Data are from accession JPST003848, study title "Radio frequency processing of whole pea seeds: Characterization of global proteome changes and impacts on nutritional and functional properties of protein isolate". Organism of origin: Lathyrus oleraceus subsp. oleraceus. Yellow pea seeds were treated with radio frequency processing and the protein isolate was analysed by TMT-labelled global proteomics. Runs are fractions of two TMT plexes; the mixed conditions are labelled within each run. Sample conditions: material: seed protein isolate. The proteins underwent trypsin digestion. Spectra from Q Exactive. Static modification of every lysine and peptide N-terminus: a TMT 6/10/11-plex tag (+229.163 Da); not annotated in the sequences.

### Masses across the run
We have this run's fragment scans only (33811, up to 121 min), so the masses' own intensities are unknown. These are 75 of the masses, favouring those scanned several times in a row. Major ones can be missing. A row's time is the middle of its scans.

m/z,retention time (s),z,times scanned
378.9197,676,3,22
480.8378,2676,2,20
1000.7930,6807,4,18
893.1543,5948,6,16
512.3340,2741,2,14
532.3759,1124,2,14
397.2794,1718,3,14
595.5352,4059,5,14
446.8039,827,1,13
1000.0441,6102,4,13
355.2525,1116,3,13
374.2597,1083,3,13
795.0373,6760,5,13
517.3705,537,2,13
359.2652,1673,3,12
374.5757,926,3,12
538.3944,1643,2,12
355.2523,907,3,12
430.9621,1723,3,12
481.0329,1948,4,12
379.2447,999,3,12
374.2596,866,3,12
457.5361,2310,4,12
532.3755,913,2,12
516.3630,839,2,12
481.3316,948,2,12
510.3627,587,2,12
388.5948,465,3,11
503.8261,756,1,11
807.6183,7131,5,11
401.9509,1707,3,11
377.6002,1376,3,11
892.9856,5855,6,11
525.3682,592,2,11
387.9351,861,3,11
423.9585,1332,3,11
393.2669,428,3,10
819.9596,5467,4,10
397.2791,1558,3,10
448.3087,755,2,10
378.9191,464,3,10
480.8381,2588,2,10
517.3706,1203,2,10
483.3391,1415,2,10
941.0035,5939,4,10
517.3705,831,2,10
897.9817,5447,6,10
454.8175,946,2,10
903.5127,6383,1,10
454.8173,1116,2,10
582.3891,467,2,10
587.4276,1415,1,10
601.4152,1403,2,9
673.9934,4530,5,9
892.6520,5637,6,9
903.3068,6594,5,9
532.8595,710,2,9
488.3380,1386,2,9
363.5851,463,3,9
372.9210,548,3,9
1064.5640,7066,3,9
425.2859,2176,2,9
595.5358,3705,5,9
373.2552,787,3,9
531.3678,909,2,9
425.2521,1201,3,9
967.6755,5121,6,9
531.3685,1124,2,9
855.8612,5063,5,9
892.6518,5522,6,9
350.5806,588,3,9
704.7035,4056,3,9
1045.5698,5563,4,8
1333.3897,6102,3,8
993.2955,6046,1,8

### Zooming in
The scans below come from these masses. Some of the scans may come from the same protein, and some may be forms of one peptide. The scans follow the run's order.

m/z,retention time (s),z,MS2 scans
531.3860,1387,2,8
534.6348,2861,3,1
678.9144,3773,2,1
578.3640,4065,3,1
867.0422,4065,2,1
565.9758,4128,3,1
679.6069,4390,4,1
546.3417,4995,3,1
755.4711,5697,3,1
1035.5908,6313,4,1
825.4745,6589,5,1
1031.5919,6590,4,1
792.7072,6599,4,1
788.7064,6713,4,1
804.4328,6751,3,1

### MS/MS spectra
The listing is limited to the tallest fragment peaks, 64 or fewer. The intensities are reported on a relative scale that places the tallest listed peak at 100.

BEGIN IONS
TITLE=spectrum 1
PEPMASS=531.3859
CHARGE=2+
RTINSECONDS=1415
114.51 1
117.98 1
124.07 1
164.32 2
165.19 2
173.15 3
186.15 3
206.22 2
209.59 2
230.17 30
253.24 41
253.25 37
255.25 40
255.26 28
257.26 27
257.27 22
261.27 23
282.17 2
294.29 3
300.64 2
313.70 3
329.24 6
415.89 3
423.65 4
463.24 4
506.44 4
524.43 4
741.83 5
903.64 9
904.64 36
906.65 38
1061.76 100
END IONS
Ranking: no peptide assigned

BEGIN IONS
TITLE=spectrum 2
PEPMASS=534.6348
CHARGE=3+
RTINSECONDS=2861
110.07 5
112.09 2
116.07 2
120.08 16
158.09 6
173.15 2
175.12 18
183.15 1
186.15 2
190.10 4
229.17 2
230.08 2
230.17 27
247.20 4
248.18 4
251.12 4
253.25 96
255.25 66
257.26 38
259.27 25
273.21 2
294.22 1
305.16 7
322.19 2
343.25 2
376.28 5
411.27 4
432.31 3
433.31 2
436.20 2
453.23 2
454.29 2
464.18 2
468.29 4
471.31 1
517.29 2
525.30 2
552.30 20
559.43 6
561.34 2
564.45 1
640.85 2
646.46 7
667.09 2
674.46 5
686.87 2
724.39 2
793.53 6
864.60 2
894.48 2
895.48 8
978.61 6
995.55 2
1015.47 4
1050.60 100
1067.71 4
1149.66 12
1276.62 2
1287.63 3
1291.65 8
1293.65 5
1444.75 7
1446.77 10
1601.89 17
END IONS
Ranking: {"KSFNDVMFR": 0.99}
From: formate--tetrahydrofolate ligase (KIW84_066450, A0A9D4WI23)
Assigned peaks: b5 1050.60 | cleaved tag 230.17 | y4 552.30 | y1 175.12 | p 1601.89 | imm. F 120.08 | b6 1149.66 | y2-NH3 305.16 | a2 646.46 | y1-NH3 158.09 | a3 793.53 | a1 559.43 | b2 674.46 | b4 2+ 468.29 | b3 2+ 411.27 | y8 1015.47 | y3-NH3 436.20 | imm. R-NH3 112.09 | b5-NH3 2+ 517.29 | y3 453.23 | y2 322.19 | b7 2+ 640.85 | internal SFND 464.18 | b1 2+ 294.22

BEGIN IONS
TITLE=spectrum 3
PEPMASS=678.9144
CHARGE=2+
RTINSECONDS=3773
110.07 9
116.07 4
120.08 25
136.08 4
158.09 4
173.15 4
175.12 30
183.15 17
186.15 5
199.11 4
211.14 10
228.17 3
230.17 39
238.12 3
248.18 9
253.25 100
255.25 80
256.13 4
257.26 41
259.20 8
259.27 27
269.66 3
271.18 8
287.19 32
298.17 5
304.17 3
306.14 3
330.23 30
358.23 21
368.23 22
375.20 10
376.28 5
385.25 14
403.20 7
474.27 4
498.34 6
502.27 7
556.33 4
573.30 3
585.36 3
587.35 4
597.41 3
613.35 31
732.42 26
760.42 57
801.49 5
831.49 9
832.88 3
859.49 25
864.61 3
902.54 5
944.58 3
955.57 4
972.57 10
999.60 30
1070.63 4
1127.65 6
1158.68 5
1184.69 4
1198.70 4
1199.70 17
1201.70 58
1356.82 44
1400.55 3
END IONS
Ranking: {"GAPTGFVLPIR": 0.99}
From: formate--tetrahydrofolate ligase (KIW84_066450, A0A9D4WI23)
Assigned peaks: b6 760.42 | p 1356.82 | cleaved tag 230.17 | b1 287.19 | b5 613.35 | a2 330.23 | y1 175.12 | y9 999.60 | a6 732.42 | b7 859.49 | imm. F 120.08 | y3-NH3 368.23 | b2 358.23 | y3 385.25 | b8 972.57 | a7 831.49 | a1 259.20 | y2-NH3 271.18 | internal PTGF 403.20 | internal PTGFV 502.27 | y4 498.34 | y8 902.54 | y7 801.49 | y1-NH3 158.09 | y10 1070.63 | internal PTG 256.13 | b4 556.33 | a5 585.36 | internal GFV 304.17 | internal PTG-H2O 238.12 | internal TGF 306.14 | y5 597.41

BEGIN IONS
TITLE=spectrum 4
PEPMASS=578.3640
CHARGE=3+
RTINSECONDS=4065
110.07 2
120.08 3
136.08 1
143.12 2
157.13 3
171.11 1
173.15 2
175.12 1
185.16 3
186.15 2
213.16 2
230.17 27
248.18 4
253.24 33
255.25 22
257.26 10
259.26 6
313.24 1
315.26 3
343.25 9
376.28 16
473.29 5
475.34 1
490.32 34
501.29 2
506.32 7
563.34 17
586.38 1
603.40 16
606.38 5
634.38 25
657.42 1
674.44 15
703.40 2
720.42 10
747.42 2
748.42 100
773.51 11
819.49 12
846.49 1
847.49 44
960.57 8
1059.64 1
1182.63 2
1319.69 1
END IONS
Ranking: {"LYGANVIVAINK": 0.99}
From: formate--tetrahydrofolate ligase (KIW84_066450, A0A9D4WI23)
Assigned peaks: b5 748.42 | b6 847.49 | y2 490.32 | cleaved tag 230.17 | b4 634.38 | b3 563.34 | y1 376.28 | y3 603.40 | y4 674.44 | a6 819.49 | y5 773.51 | a5 720.42 | b1 343.25 | b7 960.57 | b2 506.32 | a4 606.38 | y2-NH3 473.29 | a1 315.26 | internal VI-CO 185.16 | internal VI 213.16 | internal VA-CO 143.12 | y4-NH3 657.42 | y3-NH3 586.38 | internal VA 171.11 | imm. Y 136.08 | b8 1059.64

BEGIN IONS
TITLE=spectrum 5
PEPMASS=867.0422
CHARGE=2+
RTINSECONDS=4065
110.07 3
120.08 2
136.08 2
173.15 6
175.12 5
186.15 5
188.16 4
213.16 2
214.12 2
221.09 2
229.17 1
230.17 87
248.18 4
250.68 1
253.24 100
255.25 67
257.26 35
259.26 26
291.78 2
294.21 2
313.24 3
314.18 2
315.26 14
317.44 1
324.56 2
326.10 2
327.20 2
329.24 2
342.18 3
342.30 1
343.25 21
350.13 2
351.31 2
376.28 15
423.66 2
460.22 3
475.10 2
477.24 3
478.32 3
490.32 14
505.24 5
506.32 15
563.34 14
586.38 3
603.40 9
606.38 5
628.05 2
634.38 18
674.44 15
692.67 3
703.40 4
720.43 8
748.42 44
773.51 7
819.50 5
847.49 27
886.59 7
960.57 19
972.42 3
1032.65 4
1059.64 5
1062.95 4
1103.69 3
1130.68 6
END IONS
The same neutral mass as scan 4, at another charge and at about the same time. Shared peaks include scan 4's b6, b7, b8, y1, y2, y3, y4 and y5.
Ranking: {"LYGANVIVAINK": 0.99}
From: formate--tetrahydrofolate ligase (KIW84_066450, A0A9D4WI23)
Assigned peaks: cleaved tag 230.17 | b5 748.42 | b6 847.49 | b1 343.25 | b7 960.57 | b4 634.38 | y1 376.28 | y4 674.44 | b2 506.32 | y2 490.32 | a1 315.26 | b3 563.34 | y3 603.40 | a5 720.43 | y6 886.59 | y5 773.51 | b9 1130.68 | b8 1059.64 | a6 819.50 | a4 606.38 | y3-NH3 586.38 | internal GANV 342.18 | a2 478.32 | imm. Y 136.08 | internal NVI 327.20

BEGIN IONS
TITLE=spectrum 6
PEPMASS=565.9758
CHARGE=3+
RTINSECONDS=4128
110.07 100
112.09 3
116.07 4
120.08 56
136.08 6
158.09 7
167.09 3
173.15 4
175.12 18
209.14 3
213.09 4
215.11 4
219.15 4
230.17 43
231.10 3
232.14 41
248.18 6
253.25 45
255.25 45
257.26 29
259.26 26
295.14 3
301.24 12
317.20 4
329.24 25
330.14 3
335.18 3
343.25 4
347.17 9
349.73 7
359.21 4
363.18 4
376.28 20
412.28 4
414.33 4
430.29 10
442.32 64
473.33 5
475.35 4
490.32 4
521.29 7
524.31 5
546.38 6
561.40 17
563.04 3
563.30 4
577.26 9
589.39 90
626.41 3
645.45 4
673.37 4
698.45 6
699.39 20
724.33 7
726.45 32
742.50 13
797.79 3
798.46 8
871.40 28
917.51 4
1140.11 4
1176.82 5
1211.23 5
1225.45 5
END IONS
Ranking: {"VLFHVFFTEDGR": 0.99}
From: Beta-adaptin-like protein (KIW84_074116, A0A9D4VQP4)
Assigned peaks: imm. H 110.07 | b3 589.39 | b2 442.32 | imm. F 120.08 | cleaved tag 230.17 | y2 232.14 | b4 726.45 | y7 871.40 | b1 329.24 | y1 175.12 | a3 561.40 | a1 301.24 | y5 577.26 | y3 347.17 | y6 724.33 | y1-NH3 158.09 | a4 698.45 | a2 414.33 | y2-NH3 215.11 | internal TE-H2O 213.09 | internal TE 231.10 | internal FF 295.14 | y3-NH3 330.14 | imm. R-NH3 112.09

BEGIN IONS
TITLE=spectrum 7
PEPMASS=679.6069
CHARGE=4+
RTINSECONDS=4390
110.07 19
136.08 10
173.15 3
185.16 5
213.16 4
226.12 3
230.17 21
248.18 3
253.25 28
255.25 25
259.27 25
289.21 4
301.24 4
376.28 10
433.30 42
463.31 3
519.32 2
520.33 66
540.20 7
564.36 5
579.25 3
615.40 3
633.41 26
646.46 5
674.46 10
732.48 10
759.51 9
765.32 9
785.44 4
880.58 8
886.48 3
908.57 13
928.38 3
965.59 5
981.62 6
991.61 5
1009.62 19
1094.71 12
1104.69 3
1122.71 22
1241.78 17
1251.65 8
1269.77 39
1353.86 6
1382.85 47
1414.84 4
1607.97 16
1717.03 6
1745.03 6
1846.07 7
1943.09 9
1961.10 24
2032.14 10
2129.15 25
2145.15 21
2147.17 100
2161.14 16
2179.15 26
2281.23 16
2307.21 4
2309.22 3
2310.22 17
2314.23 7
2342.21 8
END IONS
Ranking: unknown

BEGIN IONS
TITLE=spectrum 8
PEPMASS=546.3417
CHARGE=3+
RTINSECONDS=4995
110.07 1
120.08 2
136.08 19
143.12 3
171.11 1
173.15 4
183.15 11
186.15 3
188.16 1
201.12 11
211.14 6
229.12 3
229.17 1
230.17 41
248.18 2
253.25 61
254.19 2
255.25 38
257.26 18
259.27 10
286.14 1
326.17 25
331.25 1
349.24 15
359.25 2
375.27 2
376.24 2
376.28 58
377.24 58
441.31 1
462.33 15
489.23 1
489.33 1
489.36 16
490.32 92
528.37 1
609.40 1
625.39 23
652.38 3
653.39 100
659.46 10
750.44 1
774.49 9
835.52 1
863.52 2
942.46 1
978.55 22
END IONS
Ranking: {"FLYPLDIGIK": 0.99}
From: formate--tetrahydrofolate ligase (KIW84_066450, A0A9D4WI23)
Assigned peaks: b3 653.39 | b2 490.32 | b1 377.24 | y1 376.28 | cleaved tag 230.17 | internal PLD 326.17 | a3 625.39 | b6 978.55 | imm. Y 136.08 | y2 489.36 | a2 462.33 | a1 349.24 | internal PL-CO 183.15 | internal LD-CO 201.12 | y4 659.46 | y5 774.49 | internal PL 211.14 | internal IG-CO 143.12 | internal LD 229.12 | b5 863.52 | imm. F 120.08 | y1-NH3 359.25 | y3-H2O 528.37 | internal YPLD 489.23 | a5 835.52 | internal IG 171.11 | internal DIG 286.14 | b4 750.44

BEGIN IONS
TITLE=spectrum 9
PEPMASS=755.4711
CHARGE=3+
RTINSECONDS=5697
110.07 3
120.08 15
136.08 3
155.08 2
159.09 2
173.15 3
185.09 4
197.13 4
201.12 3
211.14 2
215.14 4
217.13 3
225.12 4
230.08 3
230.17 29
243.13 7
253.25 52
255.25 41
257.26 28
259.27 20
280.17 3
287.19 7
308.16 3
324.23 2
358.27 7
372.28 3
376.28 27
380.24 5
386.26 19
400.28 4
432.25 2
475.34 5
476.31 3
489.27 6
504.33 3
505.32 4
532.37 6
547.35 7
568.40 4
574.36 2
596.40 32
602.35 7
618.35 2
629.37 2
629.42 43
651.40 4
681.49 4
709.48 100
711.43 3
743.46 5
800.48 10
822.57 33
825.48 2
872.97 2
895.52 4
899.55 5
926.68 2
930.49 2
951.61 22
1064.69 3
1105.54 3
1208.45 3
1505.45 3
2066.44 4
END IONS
Ranking: {"GVPLLIELTTVVGNPGVK": 0.99}
From: Beta-adaptin-like protein (KIW84_074116, A0A9D4VQP4)
Assigned peaks: b5 709.48 | y4 629.42 | b6 822.57 | b4 596.40 | cleaved tag 230.17 | y1 376.28 | b7 951.61 | b2 386.26 | y6 800.48 | internal IE 243.13 | a2 358.27 | b1 287.19 | y3 532.37 | y2 475.34 | y7 899.55 | y5 743.46 | a4 568.40 | a5 681.49 | internal LT 215.14 | internal IE-H2O 225.12 | internal VP 197.13 | internal TV 201.12 | b8 1064.69 | internal PG 155.08 | internal PL 211.14 | internal PLL 324.23

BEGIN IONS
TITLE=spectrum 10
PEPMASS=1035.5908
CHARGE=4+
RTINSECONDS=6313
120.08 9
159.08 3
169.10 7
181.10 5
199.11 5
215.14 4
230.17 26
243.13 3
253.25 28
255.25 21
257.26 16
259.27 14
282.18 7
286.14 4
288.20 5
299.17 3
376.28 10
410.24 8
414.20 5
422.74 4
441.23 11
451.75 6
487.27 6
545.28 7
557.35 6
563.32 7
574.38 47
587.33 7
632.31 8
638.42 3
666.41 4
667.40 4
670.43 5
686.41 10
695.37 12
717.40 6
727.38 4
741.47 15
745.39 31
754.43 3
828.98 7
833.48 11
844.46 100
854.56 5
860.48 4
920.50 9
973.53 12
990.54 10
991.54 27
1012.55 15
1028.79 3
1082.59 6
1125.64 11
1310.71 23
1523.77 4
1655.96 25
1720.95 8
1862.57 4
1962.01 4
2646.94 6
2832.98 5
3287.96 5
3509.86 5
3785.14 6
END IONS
Ranking: {"DAESIVPAIQGIDALIILTSAVPQM[Oxidation]KPGFDPTK": 0.90}
From: NAD(P)-binding domain-containing protein (KIW84_076528, A0A9D5A2H6)
Assigned peaks: b6 844.46 | y3 574.38 | b5 745.39 | cleaved tag 230.17 | y11-CH4SO 1655.96 | b11 1310.71 | b8 1012.55 | b9 1125.64 | y7 990.54 | y1 376.28 | imm. F 120.08 | internal PAIQ 410.24 | b4 632.31 | b3 545.28 | internal PA 169.10 | internal PAI 282.18 | a5 717.40 | y3-NH3 557.35 | internal PT 199.11 | internal PT-H2O 181.10 | internal QGID 414.20 | y11 2+ 860.48 | internal LT 215.14 | internal GID 286.14 | b5-H2O 727.38 | internal IQG 299.17 | internal SA 159.08

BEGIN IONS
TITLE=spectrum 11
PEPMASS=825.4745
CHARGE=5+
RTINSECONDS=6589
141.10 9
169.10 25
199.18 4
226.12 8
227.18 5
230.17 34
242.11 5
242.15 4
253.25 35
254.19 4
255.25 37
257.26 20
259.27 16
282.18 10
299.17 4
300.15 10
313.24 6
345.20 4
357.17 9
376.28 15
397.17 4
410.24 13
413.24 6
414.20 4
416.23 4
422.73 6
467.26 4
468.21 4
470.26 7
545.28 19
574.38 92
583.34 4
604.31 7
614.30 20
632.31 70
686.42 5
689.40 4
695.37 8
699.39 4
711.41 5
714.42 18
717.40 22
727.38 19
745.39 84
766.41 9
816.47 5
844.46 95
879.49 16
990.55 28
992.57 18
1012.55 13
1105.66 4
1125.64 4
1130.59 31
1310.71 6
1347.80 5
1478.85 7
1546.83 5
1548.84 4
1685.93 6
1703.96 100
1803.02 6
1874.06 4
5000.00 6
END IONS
Compared with scan 10, the neutral mass is about 16.00 Da lighter. The peaks in common include that scan's b5, b6, b8, b9, b11, y1, y3 and y7.
Ranking: {"DAESIVPAIQGIDALIILTSAVPQMKPGFDPTK": 0.99}
From: NAD(P)-binding domain-containing protein (KIW84_076528, A0A9D5A2H6)
Assigned peaks: y11 1703.96 | b6 844.46 | y3 574.38 | b5 745.39 | b4 632.31 | cleaved tag 230.17 | y7 990.55 | internal PA 169.10 | a5 717.40 | b4-H2O 614.30 | b3 545.28 | b5-H2O 727.38 | internal PQMK 714.42 | y1 376.28 | b8 1012.55 | internal PAIQ 410.24 | internal IDA 300.15 | internal PAI 282.18 | internal GIDA 357.17 | internal PA-CO 141.10 | internal PQ 226.12 | y9 1478.85 | a4 604.31 | y12 1803.02 | internal IDAL 413.24 | b11 1310.71 | y11-H2O 1685.93 | internal LI 227.18 | a6 816.47 | y8 1347.80 | internal IQG 299.17 | b1 345.20 | internal LI-CO 199.18 | y13 1874.06 | b9 1125.64 | internal PAIQG 467.26 | b2 416.23 | internal QGID 414.20 | internal IQ 242.15 | y4 689.40

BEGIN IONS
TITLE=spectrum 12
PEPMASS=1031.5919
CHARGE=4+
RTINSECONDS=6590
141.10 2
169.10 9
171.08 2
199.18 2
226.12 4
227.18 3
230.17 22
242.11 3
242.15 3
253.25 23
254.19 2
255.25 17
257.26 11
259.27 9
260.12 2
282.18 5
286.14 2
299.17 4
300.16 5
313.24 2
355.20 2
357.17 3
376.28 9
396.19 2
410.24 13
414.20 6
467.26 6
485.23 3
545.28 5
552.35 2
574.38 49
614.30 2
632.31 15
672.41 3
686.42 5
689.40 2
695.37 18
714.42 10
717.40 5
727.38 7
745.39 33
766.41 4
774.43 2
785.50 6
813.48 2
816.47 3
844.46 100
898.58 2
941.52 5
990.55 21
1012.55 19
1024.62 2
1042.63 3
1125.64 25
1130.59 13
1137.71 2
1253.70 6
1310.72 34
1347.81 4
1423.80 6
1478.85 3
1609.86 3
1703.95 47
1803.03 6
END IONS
The same neutral mass as scan 11, at another charge and at about the same time. The peaks in common include that scan's y1, y3, y4, y7, y8, y9, y11 and y12.
Ranking: {"DAESIVPAIQGIDALIILTSAVPQMKPGFDPTK": 0.99}
From: NAD(P)-binding domain-containing protein (KIW84_076528, A0A9D5A2H6)
Assigned peaks: b6 844.46 | y3 574.38 | y11 1703.95 | b11 1310.72 | b5 745.39 | b9 1125.64 | cleaved tag 230.17 | y7 990.55 | b8 1012.55 | b4 632.31 | internal PAIQ 410.24 | internal PQMK 714.42 | internal PA 169.10 | y1 376.28 | b5-H2O 727.38 | y12 1803.03 | internal QGID 414.20 | b10 1253.70 | internal PAIQG 467.26 | b12 1423.80 | internal PAI 282.18 | b7 941.52 | b3 545.28 | a5 717.40 | internal IDA 300.16 | y8 1347.81 | internal PQ 226.12 | internal IQG 299.17 | internal IQ 242.15 | y9 1478.85 | b14 1609.86 | a6 816.47 | internal TSA-H2O 242.11 | internal LI 227.18 | b4-H2O 614.30 | internal TSA 260.12 | internal LI-CO 199.18 | internal PA-CO 141.10 | internal GID 286.14 | internal SAVP 355.20 | y4 689.40

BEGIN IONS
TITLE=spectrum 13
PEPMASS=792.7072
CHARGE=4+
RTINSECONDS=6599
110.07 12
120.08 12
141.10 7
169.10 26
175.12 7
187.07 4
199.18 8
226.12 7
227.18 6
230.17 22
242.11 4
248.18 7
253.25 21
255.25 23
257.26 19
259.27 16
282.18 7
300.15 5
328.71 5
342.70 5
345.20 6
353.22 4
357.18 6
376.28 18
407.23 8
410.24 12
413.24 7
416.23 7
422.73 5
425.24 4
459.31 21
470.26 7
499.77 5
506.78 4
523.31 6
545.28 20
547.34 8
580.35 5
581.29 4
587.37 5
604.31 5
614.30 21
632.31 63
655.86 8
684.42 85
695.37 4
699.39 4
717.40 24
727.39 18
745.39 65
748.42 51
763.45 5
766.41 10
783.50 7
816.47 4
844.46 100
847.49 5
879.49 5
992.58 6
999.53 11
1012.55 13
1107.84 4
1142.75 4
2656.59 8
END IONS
Relative to scan 10, this peptide measures about 971.53 Da lighter. Recurring here: scan 10's b3, b4, b5, b6, b8 and y1.
Ranking: {"DAESIVPAIQGIDALIILTSAVPQM[Oxidation]K": 0.90}
From: NAD(P)-binding domain-containing protein (KIW84_076528, A0A9D5A2H6)
Assigned peaks: b6 844.46 | y4-CH4SO 684.42 | b5 745.39 | b4 632.31 | y4 748.42 | internal PA 169.10 | a5 717.40 | cleaved tag 230.17 | b4-H2O 614.30 | y2-CH4SO 459.31 | b3 545.28 | y1 376.28 | b5-H2O 727.39 | b8 1012.55 | internal PAIQ 410.24 | internal LI-CO 199.18 | internal PAI 282.18 | internal IDAL 413.24 | internal PQ 226.12 | y5-CH4SO 783.50 | b2 416.23 | internal PA-CO 141.10 | b1 345.20 | y2 523.31 | internal GIDA 357.18 | internal LI 227.18 | internal PAIQGI 580.35 | a4 604.31 | internal IDA 300.15 | y5 847.49 | y3-CH4SO 587.37 | internal DA 187.07 | a6 816.47

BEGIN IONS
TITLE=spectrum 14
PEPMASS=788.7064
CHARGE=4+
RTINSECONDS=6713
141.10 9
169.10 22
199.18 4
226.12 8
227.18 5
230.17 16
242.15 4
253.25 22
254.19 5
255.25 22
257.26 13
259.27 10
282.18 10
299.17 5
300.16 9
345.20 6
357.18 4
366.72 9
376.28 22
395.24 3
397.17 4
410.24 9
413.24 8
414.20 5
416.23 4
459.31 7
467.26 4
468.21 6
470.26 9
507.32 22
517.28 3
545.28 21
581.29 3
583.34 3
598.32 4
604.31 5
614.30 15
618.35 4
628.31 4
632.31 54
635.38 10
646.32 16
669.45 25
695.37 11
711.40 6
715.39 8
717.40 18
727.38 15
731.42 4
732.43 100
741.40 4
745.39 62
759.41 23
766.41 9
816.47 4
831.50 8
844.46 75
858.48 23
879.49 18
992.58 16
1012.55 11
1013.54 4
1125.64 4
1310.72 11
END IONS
Relative to scan 13, this peptide measures about 16.00 Da lighter. The peaks in common include scan 13's b1, b2, b3, b4, b5, b6, b8 and y1. Moved by the same mass: scan 13's y2 to 507.32, y4 to 732.43, y5 to 831.50.
Ranking: {"DAESIVPAIQGIDALIILTSAVPQMK": 0.99}
From: NAD(P)-binding domain-containing protein (KIW84_076528, A0A9D5A2H6)
Assigned peaks: y4 732.43 | b6 844.46 | b5 745.39 | b4 632.31 | y2 507.32 | internal PA 169.10 | y1 376.28 | b3 545.28 | a5 717.40 | cleaved tag 230.17 | b4-H2O 614.30 | b5-H2O 727.38 | b11 1310.72 | b8 1012.55 | y3 635.38 | internal PAI 282.18 | internal PAIQ 410.24 | y4 2+ 366.72 | internal PA-CO 141.10 | internal IDA 300.16 | y5 831.50 | internal PQ 226.12 | internal IDAL 413.24 | b1 345.20 | internal QGID 414.20 | internal IQG 299.17 | a4 604.31 | internal LI 227.18 | b2 416.23 | y3-NH3 618.35 | internal GIDA 357.18 | internal PAIQG 467.26 | internal LI-CO 199.18 | internal IQ 242.15 | a6 816.47 | b9 1125.64 | a3 517.28

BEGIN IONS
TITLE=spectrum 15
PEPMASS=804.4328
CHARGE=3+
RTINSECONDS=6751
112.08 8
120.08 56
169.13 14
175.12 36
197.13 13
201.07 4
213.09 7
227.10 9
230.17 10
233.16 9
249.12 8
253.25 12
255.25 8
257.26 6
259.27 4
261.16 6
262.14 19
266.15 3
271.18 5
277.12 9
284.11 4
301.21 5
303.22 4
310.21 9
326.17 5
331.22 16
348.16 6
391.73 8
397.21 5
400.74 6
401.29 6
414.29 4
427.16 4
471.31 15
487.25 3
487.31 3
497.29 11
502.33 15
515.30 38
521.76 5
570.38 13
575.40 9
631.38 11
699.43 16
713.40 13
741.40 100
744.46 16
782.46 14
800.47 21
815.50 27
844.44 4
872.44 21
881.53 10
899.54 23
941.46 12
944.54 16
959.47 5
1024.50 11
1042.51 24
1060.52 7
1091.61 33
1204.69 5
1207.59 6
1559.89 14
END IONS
Ranking: {"TPSPEMSTFIFEAIETLLR": 0.99}
From: Beta-adaptin-like protein (KIW84_074116, A0A9D4VQP4)
Assigned peaks: b5 741.40 | imm. F 120.08 | b3 515.30 | y1 175.12 | y9 1091.61 | y7 815.50 | b8-H2O 1042.51 | b6 872.44 | b1 331.22 | y6 744.46 | y8 944.54 | y4 502.33 | a5 713.40 | b7-H2O 941.46 | y5 631.38 | b3-H2O 497.29 | cleaved tag 230.17 | internal PE 227.10 | internal FE 277.12 | internal FI-CO 233.16 | internal TF 249.12 | b8 1060.52 | b9 1207.59 | y3 401.29 | internal FEA 348.16 | internal FI 261.16 | y10 1204.69 | y2-NH3 271.18 | b7 959.47 | a1 303.22 | a6 844.44 | a3 487.31

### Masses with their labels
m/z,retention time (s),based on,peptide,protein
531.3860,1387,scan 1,unassigned,-
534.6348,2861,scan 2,KSFNDVMFR,formate--tetrahydrofolate ligase (A0A9D4WI23)
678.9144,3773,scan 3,GAPTGFVLPIR,formate--tetrahydrofolate ligase (A0A9D4WI23)
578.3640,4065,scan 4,LYGANVIVAINK,formate--tetrahydrofolate ligase (A0A9D4WI23)
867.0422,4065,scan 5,LYGANVIVAINK,formate--tetrahydrofolate ligase (A0A9D4WI23)
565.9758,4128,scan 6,VLFHVFFTEDGR,Beta-adaptin-like protein (A0A9D4VQP4)
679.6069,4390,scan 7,unassigned,-
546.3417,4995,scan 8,FLYPLDIGIK,formate--tetrahydrofolate ligase (A0A9D4WI23)
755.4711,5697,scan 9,GVPLLIELTTVVGNPGVK,Beta-adaptin-like protein (A0A9D4VQP4)
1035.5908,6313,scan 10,DAESIVPAIQGIDALIILTSAVPQM[Oxidation]KPGFDPTK,NAD(P)-binding domain-containing protein (A0A9D5A2H6)
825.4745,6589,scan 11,DAESIVPAIQGIDALIILTSAVPQMKPGFDPTK,NAD(P)-binding domain-containing protein (A0A9D5A2H6)
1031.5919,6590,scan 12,DAESIVPAIQGIDALIILTSAVPQMKPGFDPTK,NAD(P)-binding domain-containing protein (A0A9D5A2H6)
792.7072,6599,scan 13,DAESIVPAIQGIDALIILTSAVPQM[Oxidation]K,NAD(P)-binding domain-containing protein (A0A9D5A2H6)
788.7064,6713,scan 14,DAESIVPAIQGIDALIILTSAVPQMK,NAD(P)-binding domain-containing protein (A0A9D5A2H6)
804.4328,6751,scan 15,TPSPEMSTFIFEAIETLLR,Beta-adaptin-like protein (A0A9D4VQP4)

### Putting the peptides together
- Scans 2, 3, 4, 5 and 8: 4 peptides of formate--tetrahydrofolate ligase (KIW84_066450, A0A9D4WI23). These scans cover residues 247-255, 507-518, 575-584 and 639-649 of its 695 residues.
- Scans 6, 9 and 15: 3 peptides of Beta-adaptin-like protein (KIW84_074116, A0A9D4VQP4). These scans cover residues 778-789, 855-872 and 877-895 of its 896 residues.
- Scans 10, 11, 12, 13 and 14: 2 peptides of NAD(P)-binding domain-containing protein (KIW84_076528, A0A9D5A2H6). These scans cover residues 90-122 of its 284 residues.